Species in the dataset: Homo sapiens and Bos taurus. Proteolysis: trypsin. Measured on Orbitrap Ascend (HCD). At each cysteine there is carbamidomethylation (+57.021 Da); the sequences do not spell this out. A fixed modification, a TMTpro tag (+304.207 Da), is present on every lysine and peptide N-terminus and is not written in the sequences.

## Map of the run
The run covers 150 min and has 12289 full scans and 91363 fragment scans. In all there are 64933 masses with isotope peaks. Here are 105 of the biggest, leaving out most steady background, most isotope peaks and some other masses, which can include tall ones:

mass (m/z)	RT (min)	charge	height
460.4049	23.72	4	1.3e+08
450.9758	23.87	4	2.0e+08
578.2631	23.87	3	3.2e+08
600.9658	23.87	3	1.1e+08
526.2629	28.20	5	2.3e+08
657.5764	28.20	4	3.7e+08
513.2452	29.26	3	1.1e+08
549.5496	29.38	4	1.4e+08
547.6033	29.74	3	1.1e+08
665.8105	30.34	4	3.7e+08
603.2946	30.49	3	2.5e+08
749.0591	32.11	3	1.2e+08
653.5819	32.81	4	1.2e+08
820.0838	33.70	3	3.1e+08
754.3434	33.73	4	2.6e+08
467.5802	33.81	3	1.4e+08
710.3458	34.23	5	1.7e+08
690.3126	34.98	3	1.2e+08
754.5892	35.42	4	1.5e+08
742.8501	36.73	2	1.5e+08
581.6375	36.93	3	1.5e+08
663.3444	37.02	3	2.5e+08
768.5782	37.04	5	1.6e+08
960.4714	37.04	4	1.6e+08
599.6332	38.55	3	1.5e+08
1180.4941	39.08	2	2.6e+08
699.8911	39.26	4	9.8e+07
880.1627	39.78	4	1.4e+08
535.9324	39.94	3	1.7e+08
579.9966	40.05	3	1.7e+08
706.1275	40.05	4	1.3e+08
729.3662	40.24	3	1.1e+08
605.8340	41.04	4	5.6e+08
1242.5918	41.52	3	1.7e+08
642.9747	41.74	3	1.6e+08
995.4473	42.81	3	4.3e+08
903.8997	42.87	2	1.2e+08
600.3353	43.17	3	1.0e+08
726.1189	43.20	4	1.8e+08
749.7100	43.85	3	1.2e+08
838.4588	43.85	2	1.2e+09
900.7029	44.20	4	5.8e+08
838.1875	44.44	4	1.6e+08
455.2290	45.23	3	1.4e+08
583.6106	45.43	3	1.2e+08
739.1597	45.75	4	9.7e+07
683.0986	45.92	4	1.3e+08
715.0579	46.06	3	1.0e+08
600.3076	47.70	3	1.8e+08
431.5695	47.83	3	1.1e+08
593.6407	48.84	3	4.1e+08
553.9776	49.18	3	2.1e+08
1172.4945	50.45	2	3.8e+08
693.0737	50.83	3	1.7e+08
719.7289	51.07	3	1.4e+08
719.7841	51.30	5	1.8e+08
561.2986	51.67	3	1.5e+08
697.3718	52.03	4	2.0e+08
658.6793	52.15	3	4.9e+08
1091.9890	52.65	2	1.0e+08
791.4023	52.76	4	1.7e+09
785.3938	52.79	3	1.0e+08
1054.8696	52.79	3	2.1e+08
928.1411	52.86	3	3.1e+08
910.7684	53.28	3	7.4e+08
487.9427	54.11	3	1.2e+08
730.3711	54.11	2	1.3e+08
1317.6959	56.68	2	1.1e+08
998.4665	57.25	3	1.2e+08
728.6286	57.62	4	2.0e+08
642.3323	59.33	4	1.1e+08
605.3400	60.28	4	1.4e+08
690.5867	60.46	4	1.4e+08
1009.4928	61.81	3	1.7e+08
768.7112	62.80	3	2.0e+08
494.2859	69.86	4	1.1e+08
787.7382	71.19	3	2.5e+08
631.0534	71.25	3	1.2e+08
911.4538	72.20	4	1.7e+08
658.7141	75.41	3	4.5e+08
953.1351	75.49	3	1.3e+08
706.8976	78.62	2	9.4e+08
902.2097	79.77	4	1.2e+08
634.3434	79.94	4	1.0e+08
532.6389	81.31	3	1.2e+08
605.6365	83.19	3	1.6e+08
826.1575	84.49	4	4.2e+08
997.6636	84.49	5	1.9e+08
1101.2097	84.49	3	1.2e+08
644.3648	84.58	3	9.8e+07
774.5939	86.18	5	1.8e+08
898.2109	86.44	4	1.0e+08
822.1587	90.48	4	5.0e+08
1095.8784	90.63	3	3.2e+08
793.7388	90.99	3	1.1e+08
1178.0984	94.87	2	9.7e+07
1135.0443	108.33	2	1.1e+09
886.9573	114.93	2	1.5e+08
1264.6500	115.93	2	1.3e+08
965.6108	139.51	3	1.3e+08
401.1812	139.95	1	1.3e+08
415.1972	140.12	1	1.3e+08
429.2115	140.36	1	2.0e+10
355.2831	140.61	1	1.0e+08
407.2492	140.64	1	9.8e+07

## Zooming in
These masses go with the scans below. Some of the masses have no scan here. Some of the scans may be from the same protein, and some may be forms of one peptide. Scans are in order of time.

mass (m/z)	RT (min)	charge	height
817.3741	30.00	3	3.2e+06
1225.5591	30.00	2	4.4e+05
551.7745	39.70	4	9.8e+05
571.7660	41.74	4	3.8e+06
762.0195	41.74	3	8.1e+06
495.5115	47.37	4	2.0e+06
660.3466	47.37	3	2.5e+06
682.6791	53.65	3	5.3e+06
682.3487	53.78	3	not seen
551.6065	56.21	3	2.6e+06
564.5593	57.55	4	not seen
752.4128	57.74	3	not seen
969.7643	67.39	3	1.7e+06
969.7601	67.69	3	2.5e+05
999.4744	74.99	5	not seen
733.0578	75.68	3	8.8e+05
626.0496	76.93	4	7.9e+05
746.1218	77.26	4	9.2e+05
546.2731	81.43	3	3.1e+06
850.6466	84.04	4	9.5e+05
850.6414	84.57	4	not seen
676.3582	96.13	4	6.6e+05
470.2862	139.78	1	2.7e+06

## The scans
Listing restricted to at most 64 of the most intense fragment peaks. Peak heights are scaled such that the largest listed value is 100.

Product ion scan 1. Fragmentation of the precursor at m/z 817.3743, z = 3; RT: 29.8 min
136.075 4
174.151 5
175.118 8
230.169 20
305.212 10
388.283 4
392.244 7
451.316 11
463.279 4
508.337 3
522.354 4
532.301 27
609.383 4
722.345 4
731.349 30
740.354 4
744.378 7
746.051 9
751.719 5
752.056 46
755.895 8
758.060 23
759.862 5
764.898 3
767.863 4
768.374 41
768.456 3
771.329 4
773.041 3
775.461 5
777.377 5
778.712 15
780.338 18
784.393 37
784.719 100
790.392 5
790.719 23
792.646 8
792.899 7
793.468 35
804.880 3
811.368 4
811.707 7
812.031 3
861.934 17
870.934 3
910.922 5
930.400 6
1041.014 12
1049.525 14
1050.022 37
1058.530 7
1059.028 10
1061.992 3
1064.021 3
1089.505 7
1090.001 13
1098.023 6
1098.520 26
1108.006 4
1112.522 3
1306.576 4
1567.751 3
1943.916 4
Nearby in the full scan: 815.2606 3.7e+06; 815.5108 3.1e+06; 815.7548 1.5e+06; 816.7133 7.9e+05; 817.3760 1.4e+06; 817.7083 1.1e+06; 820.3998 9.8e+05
Candidate: SAS[Phospho]PDYNRTNS[Phospho]PSSAK (confidence 0.95)
Source protein: E3 ubiquitin-protein ligase TRIP12 (TRIP12, Q14669)
Labelled peaks: [(451.316, "y(1) +K"), (522.354, "y(2) +A"), (609.383, "y(3) +S"), (793.468, "y(5) +PS"), (804.880, "y(11)++"), (910.922, "y(13)++ +PD"), (392.244, "b(1) +S"), (463.279, "b(2) +A"), (775.461, "y(5)-H2O"), (755.895, "y(11)-H3PO4++"), (861.934, "y(13)-H3PO4++"), (532.301, "b(3)-H3PO4"), (744.378, "b(5)-H3PO4"), (780.338, "b(11)-H3PO4++"), (784.719, "precursor-H3PO4+++"), (811.368, "precursor-H2O+++"), (136.075, "Y immonium"), (305.212, "tag ion"), (811.707, "precursor-H2O+++ 13C")]

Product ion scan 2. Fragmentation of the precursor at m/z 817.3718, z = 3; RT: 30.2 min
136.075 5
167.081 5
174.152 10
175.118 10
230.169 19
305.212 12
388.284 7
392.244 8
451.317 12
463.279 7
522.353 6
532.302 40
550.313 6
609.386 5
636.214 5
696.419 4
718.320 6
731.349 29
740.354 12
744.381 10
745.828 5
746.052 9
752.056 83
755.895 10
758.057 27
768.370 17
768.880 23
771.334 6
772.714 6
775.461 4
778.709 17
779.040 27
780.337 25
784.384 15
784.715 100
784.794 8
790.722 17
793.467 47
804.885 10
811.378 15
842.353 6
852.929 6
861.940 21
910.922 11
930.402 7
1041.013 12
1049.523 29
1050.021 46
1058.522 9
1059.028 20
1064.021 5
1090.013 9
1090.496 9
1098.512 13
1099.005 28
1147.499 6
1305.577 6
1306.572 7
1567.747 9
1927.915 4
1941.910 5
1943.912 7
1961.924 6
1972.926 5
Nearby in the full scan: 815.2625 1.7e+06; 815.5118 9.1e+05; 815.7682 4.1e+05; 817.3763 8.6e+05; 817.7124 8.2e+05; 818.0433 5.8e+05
Same precursor as scan 1 and at about the same time. Recurring here: that scan's b(1), b(2), y(1), y(2), y(3), y(5), y(11)++ and y(13)++.
Candidate: SAS[Phospho]PDYNRTNS[Phospho]PSSAK (confidence 0.98)
Source protein: E3 ubiquitin-protein ligase TRIP12 (TRIP12, Q14669)
Labelled peaks: [(451.317, "y(1) +K"), (522.353, "y(2) +A"), (609.386, "y(3) +S"), (696.419, "y(4) +S"), (793.467, "y(5) +P"), (804.885, "y(11)++"), (910.922, "y(13)++ +PD"), (392.244, "b(1) +S"), (463.279, "b(2) +A"), (842.353, "b(5) +S[Phospho]PD"), (745.828, "b(10)++"), (775.461, "y(5)-H2O"), (755.895, "y(11)-H3PO4++"), (861.940, "y(13)-H3PO4++"), (532.302, "b(3)-H3PO4"), (744.381, "b(5)-H3PO4"), (780.337, "b(11)-H3PO4++"), (784.715, "precursor-H3PO4+++"), (811.378, "precursor-H2O+++"), (136.075, "Y immonium"), (305.212, "tag ion")]

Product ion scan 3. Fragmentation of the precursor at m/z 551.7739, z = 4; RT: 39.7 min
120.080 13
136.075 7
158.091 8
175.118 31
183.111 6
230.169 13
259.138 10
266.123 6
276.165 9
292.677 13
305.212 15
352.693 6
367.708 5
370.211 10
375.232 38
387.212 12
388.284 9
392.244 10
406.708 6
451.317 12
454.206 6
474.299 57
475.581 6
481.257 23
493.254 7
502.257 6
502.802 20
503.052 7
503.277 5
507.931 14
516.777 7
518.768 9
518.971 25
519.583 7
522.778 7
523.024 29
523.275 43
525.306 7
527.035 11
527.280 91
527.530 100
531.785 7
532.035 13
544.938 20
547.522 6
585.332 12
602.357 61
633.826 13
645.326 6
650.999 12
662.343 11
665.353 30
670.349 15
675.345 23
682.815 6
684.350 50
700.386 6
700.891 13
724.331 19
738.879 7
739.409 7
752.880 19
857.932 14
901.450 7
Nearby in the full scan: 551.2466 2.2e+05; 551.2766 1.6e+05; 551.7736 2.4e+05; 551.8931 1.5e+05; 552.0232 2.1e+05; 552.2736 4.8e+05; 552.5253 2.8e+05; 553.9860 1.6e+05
Candidate: SFGS[Phospho]PNRAYTHQVVTR (confidence 0.98)
Source protein: Cyclin-dependent kinase 7 (CDK7, P50613)
Labelled peaks: [(175.118, "y(1) +R"), (276.165, "y(2) +T"), (375.232, "y(3) +V"), (474.299, "y(4) +V"), (602.357, "y(5) +Q"), (739.409, "y(6) +H"), (370.211, "y(6)++"), (481.257, "y(12)+++"), (392.244, "b(1) +S"), (682.815, "b(9)++"), (158.091, "y(1)-NH3"), (259.138, "y(2)-NH3"), (585.332, "y(5)-NH3"), (292.677, "y(5)-H2O++"), (857.932, "y(15)-H3PO4++"), (665.353, "b(4)-H3PO4"), (516.777, "b(7)-H3PO4++"), (633.826, "b(9)-H3PO4++"), (684.350, "b(10)-H3PO4++"), (724.331, "b(10)-H2O++"), (752.880, "b(11)-H3PO4++"), (527.280, "precursor-H3PO4++++"), (547.522, "precursor-NH3++++"), (266.123, "int(HQ)"), (120.080, "F immonium"), (136.075, "Y immonium"), (305.212, "tag ion"), (527.530, "precursor-H3PO4++++ 13C")]

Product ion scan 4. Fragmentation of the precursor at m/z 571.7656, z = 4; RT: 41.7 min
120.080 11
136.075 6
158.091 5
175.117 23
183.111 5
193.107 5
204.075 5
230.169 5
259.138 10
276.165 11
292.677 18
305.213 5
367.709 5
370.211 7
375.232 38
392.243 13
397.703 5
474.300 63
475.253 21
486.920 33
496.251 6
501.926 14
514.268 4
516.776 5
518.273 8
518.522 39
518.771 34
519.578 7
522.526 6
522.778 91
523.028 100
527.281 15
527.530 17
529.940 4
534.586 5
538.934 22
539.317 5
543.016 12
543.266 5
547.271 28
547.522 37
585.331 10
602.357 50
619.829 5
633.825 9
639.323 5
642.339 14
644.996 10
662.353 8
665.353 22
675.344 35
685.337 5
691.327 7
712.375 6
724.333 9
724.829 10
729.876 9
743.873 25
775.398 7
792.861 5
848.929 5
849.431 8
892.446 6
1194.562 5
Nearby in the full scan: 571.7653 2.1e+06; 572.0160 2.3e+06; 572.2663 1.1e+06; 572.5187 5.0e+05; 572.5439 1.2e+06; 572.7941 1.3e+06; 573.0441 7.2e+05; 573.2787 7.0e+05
Relative to scan 3, the neutral mass is about 79.97 Da heavier. The peaks in common include scan 3's b(1), y(1), y(2), y(3), y(4), y(5) and y(6)++.
Candidate: SFGS[Phospho]PNRAYT[Phospho]HQVVTR (confidence 0.95)
Source protein: Cyclin-dependent kinase 7 (CDK7, P50613)
Labelled peaks: [(175.117, "y(1) +R"), (276.165, "y(2) +T"), (375.232, "y(3) +V"), (474.300, "y(4) +V"), (602.357, "y(5) +Q"), (370.211, "y(6)++ +H"), (392.243, "b(1) +S"), (158.091, "y(1)-NH3"), (259.138, "y(2)-NH3"), (585.331, "y(5)-NH3"), (292.677, "y(5)-H2O++"), (712.375, "y(12)-H3PO4++"), (665.353, "b(4)-H3PO4"), (516.776, "b(7)-H3PO4++"), (633.825, "b(9)-H3PO4++"), (724.333, "b(10)-H3PO4++"), (792.861, "b(11)-H3PO4++"), (547.271, "precursor-H3PO4++++"), (120.080, "F immonium"), (136.075, "Y immonium"), (305.213, "tag ion"), (547.522, "precursor-H3PO4++++ 13C"), (724.829, "b(10)-H3PO4++ 13C")]

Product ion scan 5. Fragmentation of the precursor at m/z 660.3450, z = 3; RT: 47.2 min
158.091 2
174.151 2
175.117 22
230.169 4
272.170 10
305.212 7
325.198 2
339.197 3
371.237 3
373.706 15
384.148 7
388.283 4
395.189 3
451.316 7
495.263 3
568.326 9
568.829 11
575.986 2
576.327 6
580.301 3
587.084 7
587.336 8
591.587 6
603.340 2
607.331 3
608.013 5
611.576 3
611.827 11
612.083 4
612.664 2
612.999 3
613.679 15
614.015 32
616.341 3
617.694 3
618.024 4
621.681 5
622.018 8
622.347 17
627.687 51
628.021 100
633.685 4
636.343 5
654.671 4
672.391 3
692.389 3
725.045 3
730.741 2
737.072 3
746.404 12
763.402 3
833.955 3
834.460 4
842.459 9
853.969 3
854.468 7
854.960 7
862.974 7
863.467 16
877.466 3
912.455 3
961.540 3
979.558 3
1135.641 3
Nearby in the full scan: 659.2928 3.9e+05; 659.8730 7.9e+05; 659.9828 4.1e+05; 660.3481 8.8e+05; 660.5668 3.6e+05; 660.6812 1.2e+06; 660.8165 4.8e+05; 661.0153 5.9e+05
Candidate: RSES[Phospho]PPAELPSLRR (confidence 0.90)
Source protein: E3 ubiquitin-protein ligase TRIP12 (TRIP12, Q14669)
Labelled peaks: [(175.117, "y(1) +R"), (371.237, "y(6)++"), (1135.641, "y(10)"), (568.326, "y(10)++"), (339.197, "b(3)++ +RSE"), (158.091, "y(1)-NH3"), (746.404, "b(4)-H3PO4"), (373.706, "b(4)-H3PO4++"), (853.969, "b(13)-H3PO4++"), (627.687, "precursor-H3PO4+++"), (654.671, "precursor-NH3+++"), (395.189, "int(PPAE)"), (305.212, "tag ion"), (568.829, "y(10)++ 13C"), (628.021, "precursor-H3PO4+++ 13C"), (854.468, "b(13)-H3PO4++ 13C")]

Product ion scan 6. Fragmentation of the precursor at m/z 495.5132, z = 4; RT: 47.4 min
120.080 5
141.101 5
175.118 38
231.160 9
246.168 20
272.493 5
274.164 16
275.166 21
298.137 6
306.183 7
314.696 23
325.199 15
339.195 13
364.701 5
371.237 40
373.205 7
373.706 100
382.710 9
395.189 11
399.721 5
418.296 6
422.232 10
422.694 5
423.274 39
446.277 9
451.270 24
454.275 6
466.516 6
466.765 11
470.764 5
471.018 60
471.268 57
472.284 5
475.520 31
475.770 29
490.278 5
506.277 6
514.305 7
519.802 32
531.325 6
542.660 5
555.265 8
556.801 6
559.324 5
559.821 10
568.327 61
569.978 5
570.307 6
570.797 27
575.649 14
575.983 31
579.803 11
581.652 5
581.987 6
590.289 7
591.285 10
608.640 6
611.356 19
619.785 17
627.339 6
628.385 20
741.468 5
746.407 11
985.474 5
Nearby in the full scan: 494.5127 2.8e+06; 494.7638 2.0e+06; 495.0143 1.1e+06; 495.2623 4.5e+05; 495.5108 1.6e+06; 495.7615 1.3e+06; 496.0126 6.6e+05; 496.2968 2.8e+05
Same neutral mass as scan 5, in a different charge state and at about the same time. Shared peaks include scan 5's b(3)++, y(1), y(6)++ and y(10)++.
Candidate: RSES[Phospho]PPAELPSLRR (confidence 0.98)
Source protein: E3 ubiquitin-protein ligase TRIP12 (TRIP12, Q14669)
Labelled peaks: [(175.118, "y(1) +R"), (628.385, "y(5)"), (314.696, "y(5)++"), (741.468, "y(6) +L"), (371.237, "y(6)++"), (519.802, "y(9)++ +PAE"), (568.327, "y(10)++ +P"), (231.160, "b(1)++ +R"), (339.195, "b(3)++ +SE"), (422.694, "b(4)++ +S[Phospho]"), (555.265, "b(7)++ +PPA"), (619.785, "b(8)++ +E"), (514.305, "y(4)-NH3"), (611.356, "y(5)-NH3"), (306.183, "y(5)-NH3++"), (559.324, "y(10)-H2O++"), (746.407, "b(4)-H3PO4"), (373.706, "b(4)-H3PO4++"), (422.232, "b(5)-H3PO4++"), (506.277, "b(7)-H3PO4++"), (570.797, "b(8)-H3PO4++"), (627.339, "b(9)-H3PO4++"), (471.018, "precursor-H3PO4++++"), (298.137, "int(PAE)"), (395.189, "int(PPAE)"), (454.275, "int(PSLR)"), (471.268, "precursor-H3PO4++++ 13C")]

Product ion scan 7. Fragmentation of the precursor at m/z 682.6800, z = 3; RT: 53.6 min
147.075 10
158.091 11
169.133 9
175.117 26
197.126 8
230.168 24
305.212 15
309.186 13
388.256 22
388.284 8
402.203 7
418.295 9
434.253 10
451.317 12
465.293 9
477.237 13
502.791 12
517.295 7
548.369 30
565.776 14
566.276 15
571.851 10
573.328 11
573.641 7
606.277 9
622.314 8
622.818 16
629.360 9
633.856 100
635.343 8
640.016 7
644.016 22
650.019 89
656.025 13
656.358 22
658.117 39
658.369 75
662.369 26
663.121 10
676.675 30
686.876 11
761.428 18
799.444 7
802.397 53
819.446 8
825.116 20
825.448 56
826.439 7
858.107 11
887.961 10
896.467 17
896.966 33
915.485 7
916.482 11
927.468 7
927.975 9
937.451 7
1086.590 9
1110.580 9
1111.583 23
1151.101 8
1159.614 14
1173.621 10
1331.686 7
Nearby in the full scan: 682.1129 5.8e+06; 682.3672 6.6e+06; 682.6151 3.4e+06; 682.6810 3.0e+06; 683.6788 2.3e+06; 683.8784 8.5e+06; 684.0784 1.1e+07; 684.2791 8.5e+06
Candidate: RSS[Phospho]GTSGLLPVEQSSR with an M+1 precursor (confidence 0.50); RS[Phospho]SGTSGLLPVEQSSR with an M+1 precursor (confidence 0.20); RSSGTS[Phospho]GLLPVEQSSR with an M+1 precursor (confidence 0.10)
Too few site-determining ions to place the modification firmly.
Source protein: cGMP-inhibited 3',5'-cyclic phosphodiesterase 3B (PDE3B, Q13370), if the peptide is right
Labelled peaks (top candidate): [(175.117, "y(1) +R"), (477.237, "y(4) +QSS"), (606.277, "y(5) +E"), (802.397, "y(7) +PV"), (915.485, "y(8) +L"), (565.776, "b(8)++"), (622.314, "b(9)++ +L"), (158.091, "y(1)-NH3"), (309.186, "b(3)-H3PO4++"), (573.328, "b(9)-H3PO4++"), (676.675, "precursor-NH3+++"), (305.212, "tag ion"), (566.276, "b(8)++ 13C"), (622.818, "b(9)++ 13C"), (916.482, "y(8) 13C")]

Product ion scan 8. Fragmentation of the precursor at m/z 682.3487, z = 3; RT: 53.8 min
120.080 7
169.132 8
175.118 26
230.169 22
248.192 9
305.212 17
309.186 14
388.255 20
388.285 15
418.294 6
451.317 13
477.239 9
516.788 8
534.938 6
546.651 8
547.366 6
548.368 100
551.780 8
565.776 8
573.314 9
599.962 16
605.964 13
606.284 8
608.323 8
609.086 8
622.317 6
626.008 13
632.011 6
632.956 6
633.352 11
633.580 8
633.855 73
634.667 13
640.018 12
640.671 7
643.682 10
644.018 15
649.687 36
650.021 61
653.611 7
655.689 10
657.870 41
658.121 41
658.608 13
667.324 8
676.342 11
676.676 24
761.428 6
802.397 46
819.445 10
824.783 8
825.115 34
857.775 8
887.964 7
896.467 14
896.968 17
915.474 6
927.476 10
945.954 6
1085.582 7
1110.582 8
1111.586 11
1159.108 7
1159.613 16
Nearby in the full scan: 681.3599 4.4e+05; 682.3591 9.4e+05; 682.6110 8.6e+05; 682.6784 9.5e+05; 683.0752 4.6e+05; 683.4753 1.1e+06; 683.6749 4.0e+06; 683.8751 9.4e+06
Candidate: RSS[Phospho]GTSGLLPVEQSSR (confidence 0.55); RS[Phospho]SGTSGLLPVEQSSR (confidence 0.20); RSSGTS[Phospho]GLLPVEQSSR (confidence 0.10)
Too few site-determining ions to place the modification firmly.
Source protein: cGMP-inhibited 3',5'-cyclic phosphodiesterase 3B (PDE3B, Q13370)
Labelled peaks (top candidate): [(175.118, "y(1) +R"), (477.239, "y(4) +QSS"), (606.284, "y(5) +E"), (802.397, "y(7) +PV"), (915.474, "y(8) +L"), (1085.582, "y(10) +GL"), (565.776, "b(8)++"), (622.317, "b(9)++ +L"), (309.186, "b(3)-H3PO4++"), (516.788, "b(8)-H3PO4++"), (649.687, "precursor-H3PO4+++"), (676.342, "precursor-H2O+++"), (676.676, "precursor-NH3+++"), (305.212, "tag ion"), (650.021, "precursor-H3PO4+++ 13C")]

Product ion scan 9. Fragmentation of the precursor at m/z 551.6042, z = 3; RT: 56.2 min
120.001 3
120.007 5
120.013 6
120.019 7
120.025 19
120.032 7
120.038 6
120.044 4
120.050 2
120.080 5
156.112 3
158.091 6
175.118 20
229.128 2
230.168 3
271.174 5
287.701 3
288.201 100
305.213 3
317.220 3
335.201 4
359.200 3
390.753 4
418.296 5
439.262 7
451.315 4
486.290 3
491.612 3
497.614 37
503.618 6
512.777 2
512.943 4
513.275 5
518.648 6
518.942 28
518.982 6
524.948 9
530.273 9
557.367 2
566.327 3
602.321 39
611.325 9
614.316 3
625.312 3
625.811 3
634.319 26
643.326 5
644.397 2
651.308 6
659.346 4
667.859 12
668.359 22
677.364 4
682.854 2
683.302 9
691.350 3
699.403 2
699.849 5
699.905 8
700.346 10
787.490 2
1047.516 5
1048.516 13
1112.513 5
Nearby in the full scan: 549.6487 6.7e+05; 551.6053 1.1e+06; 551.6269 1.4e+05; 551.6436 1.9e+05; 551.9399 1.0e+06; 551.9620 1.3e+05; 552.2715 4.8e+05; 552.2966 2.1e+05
Candidate: LRSFS[Phospho]M[Oxidation]QDLR (confidence 0.85); LRS[Phospho]FSM[Oxidation]QDLR (confidence 0.15)
Too few site-determining ions to place the modification firmly.
Source protein: Receptor expression-enhancing protein 4 (REEP4, Q9H6H4)
Labelled peaks (top candidate): [(175.118, "y(1) +R"), (288.201, "y(2) +L"), (418.296, "b(1) +L"), (287.701, "b(2)++ +R"), (683.302, "b(8)++"), (158.091, "y(1)-NH3"), (271.174, "y(2)-NH3"), (513.275, "y(4)-H2O"), (557.367, "b(2)-NH3"), (644.397, "b(3)-NH3"), (439.262, "b(5)-H3PO4++"), (512.777, "b(6)-H3PO4++"), (634.319, "b(8)-H3PO4++"), (518.942, "precursor-H3PO4+++"), (530.273, "precursor-CH4SO+++"), (120.080, "F immonium"), (305.213, "tag ion")]

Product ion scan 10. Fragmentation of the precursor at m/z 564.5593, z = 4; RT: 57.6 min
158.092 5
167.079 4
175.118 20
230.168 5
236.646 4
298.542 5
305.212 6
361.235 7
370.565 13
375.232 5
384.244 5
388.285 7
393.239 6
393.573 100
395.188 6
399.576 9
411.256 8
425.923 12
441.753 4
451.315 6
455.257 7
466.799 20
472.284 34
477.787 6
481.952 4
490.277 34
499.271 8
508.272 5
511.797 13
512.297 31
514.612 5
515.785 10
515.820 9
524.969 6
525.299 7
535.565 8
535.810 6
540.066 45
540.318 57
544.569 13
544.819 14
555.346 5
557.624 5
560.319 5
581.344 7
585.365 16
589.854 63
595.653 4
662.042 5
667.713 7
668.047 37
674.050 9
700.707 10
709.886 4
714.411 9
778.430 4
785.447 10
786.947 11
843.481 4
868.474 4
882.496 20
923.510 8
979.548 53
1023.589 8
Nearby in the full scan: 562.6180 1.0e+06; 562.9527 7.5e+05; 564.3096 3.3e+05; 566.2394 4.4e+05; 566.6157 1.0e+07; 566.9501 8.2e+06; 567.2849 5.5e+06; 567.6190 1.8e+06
Candidate: KRSES[Phospho]PPAELPSLR (confidence 0.98)
Source protein: E3 ubiquitin-protein ligase TRIP12 (TRIP12, Q14669)
Labelled peaks: [(175.118, "y(1) +R"), (375.232, "y(3) +SL"), (472.284, "y(4) +P"), (236.646, "y(4)++"), (585.365, "y(5) +L"), (714.411, "y(6) +E"), (785.447, "y(7) +A"), (882.496, "y(8) +P"), (441.753, "y(8)++"), (979.548, "y(9) +P"), (490.277, "y(9)++"), (298.542, "b(2)+++ +KR"), (555.346, "b(4)++ +SE"), (370.565, "b(4)+++"), (514.612, "b(8)+++"), (557.624, "b(9)+++ +E"), (158.092, "y(1)-NH3"), (455.257, "y(4)-NH3"), (589.854, "b(5)-H3PO4++"), (786.947, "b(9)-H3PO4++"), (843.481, "b(10)-H3PO4++"), (540.066, "precursor-H3PO4++++"), (395.188, "int(PPAE)"), (411.256, "int(LPSL)"), (508.272, "int(PPAEL)"), (305.212, "tag ion"), (540.318, "precursor-H3PO4++++ 13C")]

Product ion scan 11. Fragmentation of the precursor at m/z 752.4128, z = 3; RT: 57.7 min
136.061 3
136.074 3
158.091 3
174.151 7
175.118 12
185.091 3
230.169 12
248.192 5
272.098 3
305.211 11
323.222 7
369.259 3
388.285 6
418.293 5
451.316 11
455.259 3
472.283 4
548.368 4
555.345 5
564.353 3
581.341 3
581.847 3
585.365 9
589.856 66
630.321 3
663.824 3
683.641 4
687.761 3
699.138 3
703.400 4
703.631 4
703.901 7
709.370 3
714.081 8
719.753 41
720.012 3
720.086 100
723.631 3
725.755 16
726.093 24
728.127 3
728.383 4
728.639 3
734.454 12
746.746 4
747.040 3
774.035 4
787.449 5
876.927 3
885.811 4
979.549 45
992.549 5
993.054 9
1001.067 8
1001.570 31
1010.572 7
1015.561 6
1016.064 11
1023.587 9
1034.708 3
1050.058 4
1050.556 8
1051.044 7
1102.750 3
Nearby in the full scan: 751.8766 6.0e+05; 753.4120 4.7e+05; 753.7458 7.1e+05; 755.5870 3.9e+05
The same neutral mass as scan 10, in a different charge state and at about the same time. Shared peaks include that scan's b(4)++, y(1), y(4), y(5) and y(9).
Candidate: KRSES[Phospho]PPAELPSLR (confidence 0.90)
Source protein: E3 ubiquitin-protein ligase TRIP12 (TRIP12, Q14669)
Labelled peaks: [(175.118, "y(1) +R"), (472.283, "y(4) +PSL"), (585.365, "y(5) +L"), (979.549, "y(9)"), (369.259, "b(1)++ +K"), (555.345, "b(4)++ +RSE"), (158.091, "y(1)-NH3"), (455.259, "y(4)-NH3"), (589.856, "b(5)-H3PO4++"), (719.753, "precursor-H3PO4+++"), (305.211, "tag ion"), (720.086, "precursor-H3PO4+++ 13C")]

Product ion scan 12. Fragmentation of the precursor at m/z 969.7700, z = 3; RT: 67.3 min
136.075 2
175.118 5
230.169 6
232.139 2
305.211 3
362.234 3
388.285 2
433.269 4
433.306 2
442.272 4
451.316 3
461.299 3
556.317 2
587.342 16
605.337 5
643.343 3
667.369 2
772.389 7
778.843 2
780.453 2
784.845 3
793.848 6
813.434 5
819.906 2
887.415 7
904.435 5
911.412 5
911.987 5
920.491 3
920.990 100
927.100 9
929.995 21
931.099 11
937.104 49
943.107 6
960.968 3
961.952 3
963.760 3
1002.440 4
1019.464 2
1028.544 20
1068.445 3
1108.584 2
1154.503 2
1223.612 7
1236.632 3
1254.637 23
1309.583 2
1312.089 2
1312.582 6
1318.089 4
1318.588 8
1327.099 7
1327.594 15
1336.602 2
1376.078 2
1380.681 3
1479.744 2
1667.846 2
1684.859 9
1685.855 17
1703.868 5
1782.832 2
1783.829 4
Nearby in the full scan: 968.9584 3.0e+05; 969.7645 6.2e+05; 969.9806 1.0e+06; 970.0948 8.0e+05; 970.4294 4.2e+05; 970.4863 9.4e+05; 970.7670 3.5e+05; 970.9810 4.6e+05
Candidate: QFSIQAEDERES[Phospho]TDDESNPLGR (confidence 0.65); QFSIQAEDEREST[Phospho]DDESNPLGR (confidence 0.35)
Too few site-determining ions to place the modification firmly.
Source protein: E3 ubiquitin-protein ligase TRIP12 (TRIP12, Q14669)
Labelled peaks (top candidate): [(175.118, "y(1) +R"), (232.139, "y(2) +G"), (442.272, "y(4) +PL"), (556.317, "y(5) +N"), (643.343, "y(6) +S"), (772.389, "y(7) +E"), (887.415, "y(8) +D"), (1002.440, "y(9) +D"), (433.269, "b(1) +Q"), (667.369, "b(3) +FS"), (780.453, "b(4) +I"), (1108.584, "b(7) +QAE"), (1223.612, "b(8) +D"), (1068.445, "b(15)++"), (793.848, "y(14)-H3PO4++"), (904.435, "b(13)-H3PO4++"), (961.952, "b(14)-H3PO4++"), (1019.464, "b(15)-H3PO4++"), (1318.089, "b(21)-H3PO4++"), (937.104, "precursor-H3PO4+++"), (963.760, "precursor-H2O+++"), (305.211, "tag ion"), (1318.588, "b(21)-H3PO4++ 13C")]

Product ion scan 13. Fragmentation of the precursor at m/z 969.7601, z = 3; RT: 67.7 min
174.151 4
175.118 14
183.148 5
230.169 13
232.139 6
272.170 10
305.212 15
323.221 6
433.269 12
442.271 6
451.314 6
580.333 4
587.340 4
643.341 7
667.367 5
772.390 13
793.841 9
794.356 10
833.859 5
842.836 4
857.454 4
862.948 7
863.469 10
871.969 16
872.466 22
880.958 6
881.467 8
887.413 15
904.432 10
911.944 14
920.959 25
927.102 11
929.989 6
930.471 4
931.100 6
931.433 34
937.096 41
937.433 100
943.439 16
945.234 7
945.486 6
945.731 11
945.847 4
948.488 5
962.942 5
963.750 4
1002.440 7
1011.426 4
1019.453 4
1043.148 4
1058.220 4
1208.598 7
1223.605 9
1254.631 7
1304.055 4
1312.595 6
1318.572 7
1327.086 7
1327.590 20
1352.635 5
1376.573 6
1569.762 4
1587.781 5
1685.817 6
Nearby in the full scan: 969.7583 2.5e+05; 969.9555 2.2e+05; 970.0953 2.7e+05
Candidate: QFSIQAEDERES[Phospho]TDDESNPLGR (confidence 0.60); QFSIQAEDEREST[Phospho]DDESNPLGR (confidence 0.35)
Too few site-determining ions to place the modification firmly.
Source protein: E3 ubiquitin-protein ligase TRIP12 (TRIP12, Q14669)
Labelled peaks (top candidate): [(175.118, "y(1) +R"), (232.139, "y(2) +G"), (442.271, "y(4) +PL"), (643.341, "y(6) +SN"), (772.390, "y(7) +E"), (887.413, "y(8) +D"), (1002.440, "y(9) +D"), (842.836, "y(14)++"), (433.269, "b(1) +Q"), (580.333, "b(2) +F"), (667.367, "b(3) +S"), (1223.605, "b(8)"), (793.841, "y(14)-H3PO4++"), (904.432, "b(13)-H3PO4++"), (1019.453, "b(15)-H3PO4++"), (937.096, "precursor-H3PO4+++"), (963.750, "precursor-H2O+++"), (305.212, "tag ion"), (937.433, "precursor-H3PO4+++ 13C")]

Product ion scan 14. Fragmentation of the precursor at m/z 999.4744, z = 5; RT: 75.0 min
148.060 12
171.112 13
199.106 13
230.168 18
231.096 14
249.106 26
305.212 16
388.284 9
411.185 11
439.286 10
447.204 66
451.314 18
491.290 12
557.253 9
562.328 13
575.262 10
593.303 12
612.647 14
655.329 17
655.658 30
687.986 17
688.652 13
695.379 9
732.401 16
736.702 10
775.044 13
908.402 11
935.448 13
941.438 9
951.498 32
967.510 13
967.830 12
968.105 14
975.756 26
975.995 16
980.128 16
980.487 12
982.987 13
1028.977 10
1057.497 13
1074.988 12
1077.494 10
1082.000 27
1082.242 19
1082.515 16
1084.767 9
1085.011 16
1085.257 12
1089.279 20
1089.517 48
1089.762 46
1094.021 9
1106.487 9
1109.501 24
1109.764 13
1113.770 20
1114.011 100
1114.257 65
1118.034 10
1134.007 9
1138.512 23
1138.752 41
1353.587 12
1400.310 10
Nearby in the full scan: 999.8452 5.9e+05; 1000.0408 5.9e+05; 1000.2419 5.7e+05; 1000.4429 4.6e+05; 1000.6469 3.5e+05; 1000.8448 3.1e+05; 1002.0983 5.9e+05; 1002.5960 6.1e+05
Candidate: none found

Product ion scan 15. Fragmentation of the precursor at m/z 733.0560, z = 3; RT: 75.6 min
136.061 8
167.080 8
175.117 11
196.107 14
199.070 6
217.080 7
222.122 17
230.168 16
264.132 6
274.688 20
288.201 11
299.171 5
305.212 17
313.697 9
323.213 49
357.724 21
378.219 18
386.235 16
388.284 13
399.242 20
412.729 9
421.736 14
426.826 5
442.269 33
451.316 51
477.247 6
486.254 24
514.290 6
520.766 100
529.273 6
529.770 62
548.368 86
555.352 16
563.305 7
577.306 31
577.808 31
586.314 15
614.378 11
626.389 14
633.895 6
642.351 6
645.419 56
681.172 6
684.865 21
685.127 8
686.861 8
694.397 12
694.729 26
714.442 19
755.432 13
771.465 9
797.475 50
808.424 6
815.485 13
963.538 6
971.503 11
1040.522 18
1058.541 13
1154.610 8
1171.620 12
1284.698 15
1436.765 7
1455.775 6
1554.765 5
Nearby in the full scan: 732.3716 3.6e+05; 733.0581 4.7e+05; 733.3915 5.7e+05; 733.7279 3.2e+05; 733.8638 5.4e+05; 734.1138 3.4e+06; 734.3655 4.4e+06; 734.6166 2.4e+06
Candidate: HLAESESLLTS[Phospho]PPK (confidence 0.99)
Source protein: E3 ubiquitin-protein ligase TRIP12 (TRIP12, Q14669)
Labelled peaks: [(451.316, "y(1) +K"), (548.368, "y(2) +P"), (274.688, "y(2)++"), (645.419, "y(3) +P"), (323.213, "y(3)++"), (442.269, "b(1) +H"), (555.352, "b(2) +L"), (626.389, "b(3) +A"), (313.697, "b(3)++"), (755.432, "b(4) +E"), (378.219, "b(4)++"), (421.736, "b(5)++ +S"), (971.503, "b(6) +E"), (486.254, "b(6)++"), (1058.541, "b(7) +S"), (529.770, "b(7)++"), (1171.620, "b(8) +L"), (586.314, "b(8)++"), (1284.698, "b(9) +L"), (714.442, "y(4)-H3PO4"), (357.724, "y(4)-H3PO4++"), (815.485, "y(5)-H3PO4"), (412.729, "b(5)-H2O++"), (477.247, "b(6)-H2O++"), (1040.522, "b(7)-H2O"), (520.766, "b(7)-H2O++"), (577.306, "b(8)-H2O++"), (199.070, "int(ES-H2O)"), (217.080, "int(ES)"), (305.212, "tag ion"), (577.808, "b(8)-H2O++ 13C")]

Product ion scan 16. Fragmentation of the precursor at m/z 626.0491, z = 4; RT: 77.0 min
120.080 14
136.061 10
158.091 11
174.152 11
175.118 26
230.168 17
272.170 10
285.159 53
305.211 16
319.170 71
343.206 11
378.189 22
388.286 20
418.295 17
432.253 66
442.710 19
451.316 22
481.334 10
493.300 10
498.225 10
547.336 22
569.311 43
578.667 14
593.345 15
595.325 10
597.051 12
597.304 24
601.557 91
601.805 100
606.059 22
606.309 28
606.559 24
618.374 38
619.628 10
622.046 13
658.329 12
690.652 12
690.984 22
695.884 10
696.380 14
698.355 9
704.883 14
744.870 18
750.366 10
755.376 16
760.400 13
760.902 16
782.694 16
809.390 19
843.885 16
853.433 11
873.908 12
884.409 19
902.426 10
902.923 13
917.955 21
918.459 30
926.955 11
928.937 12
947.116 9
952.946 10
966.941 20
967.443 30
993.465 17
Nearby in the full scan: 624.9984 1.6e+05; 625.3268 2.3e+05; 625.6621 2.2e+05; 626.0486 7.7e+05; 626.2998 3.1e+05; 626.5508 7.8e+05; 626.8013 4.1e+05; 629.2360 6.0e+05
Candidate: LEAVTARS[Phospho]FEEEGEHLGSR (confidence 0.55); LEAVT[Phospho]ARSFEEEGEHLGSR (confidence 0.45)
Too few site-determining ions to place the modification firmly.
Source protein: Oxysterol-binding protein-related protein 1 (OSBPL1A, Q9BXW6)
Labelled peaks (top candidate): [(175.118, "y(1) +R"), (319.170, "y(3) +GS"), (432.253, "y(4) +L"), (569.311, "y(5) +H"), (285.159, "y(5)++"), (698.355, "y(6) +E"), (755.376, "y(7) +G"), (378.189, "y(7)++"), (884.409, "y(8) +E"), (442.710, "y(8)++"), (418.295, "b(1) +L"), (547.336, "b(2) +E"), (618.374, "b(3) +A"), (744.870, "b(10)++"), (809.390, "b(11)++ +E"), (873.908, "b(12)++ +E"), (902.426, "b(13)++ +G"), (966.941, "b(14)++ +E"), (690.652, "b(15)+++ +H"), (158.091, "y(1)-NH3"), (498.225, "y(9)-H2O++"), (843.885, "y(15)-H3PO4++"), (928.937, "y(17)-H3PO4++"), (993.465, "y(18)-H3PO4++"), (695.884, "b(10)-H3PO4++"), (760.400, "b(11)-H3PO4++"), (853.433, "b(13)-H3PO4++"), (917.955, "b(14)-H3PO4++"), (601.557, "precursor-H3PO4++++"), (120.080, "F immonium"), (305.211, "tag ion"), (601.805, "precursor-H3PO4++++ 13C"), (690.984, "b(15)+++ 13C"), (696.380, "b(10)-H3PO4++ 13C"), (760.902, "b(11)-H3PO4++ 13C"), (902.923, "b(13)++ 13C"), (918.459, "b(14)-H3PO4++ 13C"), (967.443, "b(14)++ 13C")]

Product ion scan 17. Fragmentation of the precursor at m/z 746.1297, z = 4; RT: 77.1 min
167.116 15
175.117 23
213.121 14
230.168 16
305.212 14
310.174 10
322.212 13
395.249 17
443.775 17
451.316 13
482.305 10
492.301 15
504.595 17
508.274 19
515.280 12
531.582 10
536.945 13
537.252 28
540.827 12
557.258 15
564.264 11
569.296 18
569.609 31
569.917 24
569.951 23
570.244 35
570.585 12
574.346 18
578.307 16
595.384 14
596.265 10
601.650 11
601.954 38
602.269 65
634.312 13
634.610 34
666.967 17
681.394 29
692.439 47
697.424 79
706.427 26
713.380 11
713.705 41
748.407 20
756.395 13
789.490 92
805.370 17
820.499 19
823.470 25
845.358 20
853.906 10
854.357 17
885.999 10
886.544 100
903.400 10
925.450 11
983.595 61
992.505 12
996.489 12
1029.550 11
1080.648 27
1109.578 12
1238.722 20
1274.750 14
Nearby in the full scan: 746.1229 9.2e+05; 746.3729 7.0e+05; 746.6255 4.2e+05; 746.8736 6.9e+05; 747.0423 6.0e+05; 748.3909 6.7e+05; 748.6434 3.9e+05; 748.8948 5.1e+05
Candidate: RLS[Phospho]SSES[Phospho]PQRDPPPPPPPPPLLR (confidence 0.55); RLS[Phospho]S[Phospho]SESPQRDPPPPPPPPPLLR (confidence 0.15); RLS[Phospho]SS[Phospho]ESPQRDPPPPPPPPPLLR (confidence 0.10); RLSS[Phospho]SES[Phospho]PQRDPPPPPPPPPLLR (confidence 0.10)
Too few site-determining ions to place the modification firmly.
Source protein: Testis-specific Y-encoded-like protein 2 (TSPYL2, Q9H2G4)
Labelled peaks (top candidate): [(175.117, "y(1) +R"), (595.384, "y(5)"), (692.439, "y(6) +P"), (789.490, "y(7) +P"), (395.249, "y(7)++"), (886.544, "y(8) +P"), (443.775, "y(8)++"), (983.595, "y(9) +P"), (492.301, "y(9)++"), (1080.648, "y(10) +P"), (540.827, "y(10)++"), (1274.750, "y(12) +PP"), (885.999, "y(16)++"), (569.917, "b(11)+++"), (602.269, "b(12)+++ +P"), (634.610, "b(13)+++ +P"), (666.967, "b(14)+++ +P"), (322.212, "b(3)-H3PO4++"), (557.258, "b(7)-H3PO4++"), (845.358, "b(11)-H2O++"), (853.906, "b(12)-H3PO4++"), (305.212, "tag ion")]

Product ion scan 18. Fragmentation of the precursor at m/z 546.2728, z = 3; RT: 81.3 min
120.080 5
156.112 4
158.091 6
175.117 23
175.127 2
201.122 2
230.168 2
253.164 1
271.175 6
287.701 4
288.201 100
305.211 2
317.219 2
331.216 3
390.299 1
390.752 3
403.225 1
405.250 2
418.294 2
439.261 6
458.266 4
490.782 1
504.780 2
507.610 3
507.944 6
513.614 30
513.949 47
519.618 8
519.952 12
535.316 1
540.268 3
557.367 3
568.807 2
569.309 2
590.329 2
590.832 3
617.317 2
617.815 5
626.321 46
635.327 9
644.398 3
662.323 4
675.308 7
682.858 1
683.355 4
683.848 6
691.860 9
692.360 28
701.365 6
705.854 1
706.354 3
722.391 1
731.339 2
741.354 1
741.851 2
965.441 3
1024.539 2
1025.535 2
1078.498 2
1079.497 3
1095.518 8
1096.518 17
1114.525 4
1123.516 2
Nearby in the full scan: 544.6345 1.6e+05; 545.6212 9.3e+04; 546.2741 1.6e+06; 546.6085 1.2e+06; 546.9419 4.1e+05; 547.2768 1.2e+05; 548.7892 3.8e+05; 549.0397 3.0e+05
Compared with scan 9, this peptide measures about 15.99 Da lighter. The peaks in common include scan 9's b(1), b(2)++, y(1) and y(2). Moved by the same mass, divided by the ion's charge: that scan's b(8)++ to 675.308.
Candidate: LRSFS[Phospho]MQDLR (confidence 0.99)
Source protein: Receptor expression-enhancing protein 4 (REEP4, Q9H6H4)
Labelled peaks: [(175.117, "y(1) +R"), (288.201, "y(2) +L"), (403.225, "y(3) +D"), (662.323, "y(5) +MQ"), (418.294, "b(1) +L"), (287.701, "b(2)++ +R"), (331.216, "b(3)++ +S"), (675.308, "b(8)++"), (158.091, "y(1)-NH3"), (271.175, "y(2)-NH3"), (731.339, "y(6)-H3PO4"), (965.441, "y(8)-H3PO4"), (557.367, "b(2)-NH3"), (644.398, "b(3)-NH3"), (439.261, "b(5)-H3PO4++"), (504.780, "b(6)-H3PO4++"), (568.807, "b(7)-H3PO4++"), (626.321, "b(8)-H3PO4++"), (682.858, "b(9)-H3PO4++"), (390.299, "a(1)"), (513.614, "precursor-H3PO4+++"), (540.268, "precursor-H2O+++"), (120.080, "F immonium"), (305.211, "tag ion"), (513.949, "precursor-H3PO4+++ 13C"), (569.309, "b(7)-H3PO4++ 13C")]

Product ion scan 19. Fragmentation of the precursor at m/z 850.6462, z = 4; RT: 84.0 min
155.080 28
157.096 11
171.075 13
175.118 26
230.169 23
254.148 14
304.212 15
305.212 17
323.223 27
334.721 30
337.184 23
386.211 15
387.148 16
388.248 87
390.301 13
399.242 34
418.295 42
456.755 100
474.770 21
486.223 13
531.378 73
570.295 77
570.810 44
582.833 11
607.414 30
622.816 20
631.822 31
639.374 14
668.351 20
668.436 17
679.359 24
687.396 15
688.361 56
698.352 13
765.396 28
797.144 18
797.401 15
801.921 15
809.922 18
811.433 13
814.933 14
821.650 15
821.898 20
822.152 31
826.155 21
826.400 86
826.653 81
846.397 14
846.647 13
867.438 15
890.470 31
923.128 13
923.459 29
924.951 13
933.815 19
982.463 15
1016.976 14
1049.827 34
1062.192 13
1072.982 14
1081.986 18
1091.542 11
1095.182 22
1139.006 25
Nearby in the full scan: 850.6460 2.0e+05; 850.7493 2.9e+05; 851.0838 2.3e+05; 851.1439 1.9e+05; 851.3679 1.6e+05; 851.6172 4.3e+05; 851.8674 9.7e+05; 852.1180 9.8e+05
Candidate: LLHEDLDES[Phospho]DDDMDEKLQPSPNR (confidence 0.99)
Source protein: Arf-GAP with SH3 domain, ANK repeat and PH domain-containing protein 2 (ASAP2, O43150)
Labelled peaks: [(175.118, "y(1) +R"), (386.211, "y(3) +PN"), (570.295, "y(5) +PS"), (698.352, "y(6) +Q"), (811.433, "y(7) +L"), (809.922, "y(11)++"), (867.438, "y(12)++ +D"), (924.951, "y(13)++ +D"), (982.463, "y(14)++ +D"), (418.295, "b(1) +L"), (531.378, "b(2) +L"), (668.436, "b(3) +H"), (334.721, "b(3)++"), (399.242, "b(4)++ +E"), (456.755, "b(5)++ +D"), (570.810, "b(7)++ +LD"), (1016.976, "y(15)-H3PO4++"), (1139.006, "y(17)-H3PO4++"), (390.301, "a(1)"), (826.155, "precursor-H3PO4++++"), (846.397, "precursor-NH3++++"), (305.212, "tag ion"), (846.647, "precursor-NH3++++ 13C")]

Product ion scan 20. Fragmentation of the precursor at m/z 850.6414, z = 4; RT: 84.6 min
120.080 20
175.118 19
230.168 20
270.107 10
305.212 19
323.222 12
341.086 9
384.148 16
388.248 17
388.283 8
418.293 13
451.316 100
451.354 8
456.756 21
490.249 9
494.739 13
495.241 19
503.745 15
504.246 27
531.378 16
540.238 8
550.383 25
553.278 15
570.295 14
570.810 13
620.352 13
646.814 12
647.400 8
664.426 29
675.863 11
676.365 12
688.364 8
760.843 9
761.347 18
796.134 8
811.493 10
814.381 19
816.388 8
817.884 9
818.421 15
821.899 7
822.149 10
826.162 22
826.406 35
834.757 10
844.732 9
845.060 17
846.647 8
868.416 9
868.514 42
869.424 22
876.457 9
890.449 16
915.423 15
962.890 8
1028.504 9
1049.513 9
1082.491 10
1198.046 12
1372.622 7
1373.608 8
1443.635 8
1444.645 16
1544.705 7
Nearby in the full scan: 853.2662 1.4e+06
Same precursor as scan 19. Shared peaks include that scan's b(1), b(2), b(5)++, b(7)++, y(1) and y(5).
Candidate: LLHEDLDES[Phospho]DDDMDEKLQPSPNR (confidence 0.90)
Source protein: Arf-GAP with SH3 domain, ANK repeat and PH domain-containing protein 2 (ASAP2, O43150)
Labelled peaks: [(175.118, "y(1) +R"), (570.295, "y(5)"), (418.293, "b(1) +L"), (531.378, "b(2) +L"), (456.756, "b(5)++ +HED"), (570.810, "b(7)++ +LD"), (305.212, "tag ion")]

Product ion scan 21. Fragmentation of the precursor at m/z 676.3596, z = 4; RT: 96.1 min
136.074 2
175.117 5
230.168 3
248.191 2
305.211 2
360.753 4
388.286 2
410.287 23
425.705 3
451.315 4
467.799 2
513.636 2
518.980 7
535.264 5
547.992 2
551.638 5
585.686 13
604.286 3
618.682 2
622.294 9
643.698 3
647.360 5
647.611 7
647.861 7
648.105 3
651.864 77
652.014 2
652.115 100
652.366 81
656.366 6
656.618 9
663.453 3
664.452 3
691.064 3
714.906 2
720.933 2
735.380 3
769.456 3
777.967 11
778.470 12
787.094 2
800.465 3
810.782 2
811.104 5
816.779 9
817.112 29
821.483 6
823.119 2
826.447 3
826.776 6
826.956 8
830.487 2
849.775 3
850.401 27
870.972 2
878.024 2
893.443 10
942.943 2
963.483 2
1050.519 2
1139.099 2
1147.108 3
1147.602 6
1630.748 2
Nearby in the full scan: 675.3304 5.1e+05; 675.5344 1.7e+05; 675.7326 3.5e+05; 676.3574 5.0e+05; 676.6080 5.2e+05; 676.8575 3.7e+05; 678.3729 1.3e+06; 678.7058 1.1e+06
Candidate: DDSLDLSPQGRLS[Phospho]DVLKR (confidence 0.99)
Source protein: E3 ubiquitin-protein ligase TRIP12 (TRIP12, Q14669)
Labelled peaks: [(175.117, "y(1) +R"), (360.753, "y(3)++ +LK"), (410.287, "y(4)++ +V"), (467.799, "y(5)++ +D"), (826.956, "y(11)++"), (551.638, "y(11)+++"), (535.264, "b(2) +DD"), (622.294, "b(3) +S"), (735.380, "b(4) +L"), (850.401, "b(5) +D"), (963.483, "b(6) +L"), (1050.519, "b(7) +S"), (777.967, "y(11)-H3PO4++"), (821.483, "y(12)-H3PO4++"), (878.024, "y(13)-H3PO4++"), (604.286, "b(3)-H2O"), (893.443, "b(14)-H3PO4++"), (651.864, "precursor-H3PO4++++"), (305.211, "tag ion"), (652.115, "precursor-H3PO4++++ 13C"), (652.366, "precursor-H3PO4++++ 13C2"), (778.470, "y(11)-H3PO4++ 13C")]

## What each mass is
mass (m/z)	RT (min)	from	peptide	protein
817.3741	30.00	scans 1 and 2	SAS[Phospho]PDYNRTNS[Phospho]PSSAK	TRIP12
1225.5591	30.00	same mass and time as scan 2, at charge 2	SAS[Phospho]PDYNRTNS[Phospho]PSSAK	TRIP12
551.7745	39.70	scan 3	SFGS[Phospho]PNRAYTHQVVTR	CDK7
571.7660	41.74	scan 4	SFGS[Phospho]PNRAYT[Phospho]HQVVTR	CDK7
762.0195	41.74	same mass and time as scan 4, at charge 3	SFGS[Phospho]PNRAYT[Phospho]HQVVTR	CDK7
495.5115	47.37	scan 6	RSES[Phospho]PPAELPSLRR	TRIP12
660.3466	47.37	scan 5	RSES[Phospho]PPAELPSLRR	TRIP12
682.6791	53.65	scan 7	RSS[Phospho]GTSGLLPVEQSSR with an M+1 precursor (uncertain)	PDE3B, if the peptide is right
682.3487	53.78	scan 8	RSS[Phospho]GTSGLLPVEQSSR (site uncertain)	PDE3B
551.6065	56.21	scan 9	LRSFS[Phospho]M[Oxidation]QDLR (site uncertain)	REEP4
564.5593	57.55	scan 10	KRSES[Phospho]PPAELPSLR	TRIP12
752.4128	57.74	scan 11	KRSES[Phospho]PPAELPSLR	TRIP12
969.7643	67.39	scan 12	QFSIQAEDERES[Phospho]TDDESNPLGR (site uncertain)	TRIP12
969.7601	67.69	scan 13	QFSIQAEDERES[Phospho]TDDESNPLGR (site uncertain)	TRIP12
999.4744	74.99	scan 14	unassigned	-
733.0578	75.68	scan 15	HLAESESLLTS[Phospho]PPK	TRIP12
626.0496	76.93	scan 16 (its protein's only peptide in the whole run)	LEAVTARS[Phospho]FEEEGEHLGSR (site uncertain)	OSBPL1A (rests on one peptide)
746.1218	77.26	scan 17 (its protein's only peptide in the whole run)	RLS[Phospho]SSES[Phospho]PQRDPPPPPPPPPLLR (site uncertain)	TSPYL2 (rests on one peptide)
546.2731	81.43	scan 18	LRSFS[Phospho]MQDLR	REEP4
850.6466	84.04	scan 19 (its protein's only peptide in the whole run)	LLHEDLDES[Phospho]DDDMDEKLQPSPNR	ASAP2 (rests on one peptide)
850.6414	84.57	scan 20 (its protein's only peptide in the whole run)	LLHEDLDES[Phospho]DDDMDEKLQPSPNR	ASAP2 (rests on one peptide)
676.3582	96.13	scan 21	DDSLDLSPQGRLS[Phospho]DVLKR	TRIP12
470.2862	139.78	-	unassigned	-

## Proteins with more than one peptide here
- Scans 1, 2, 5, 6, 10, 11, 12, 13, 15 and 21: 6 peptides of E3 ubiquitin-protein ligase TRIP12 (TRIP12, Q14669). These scans cover residues 75-90, 308-322, 932-945, 985-1002 and 1365-1386 of its 1992 residues.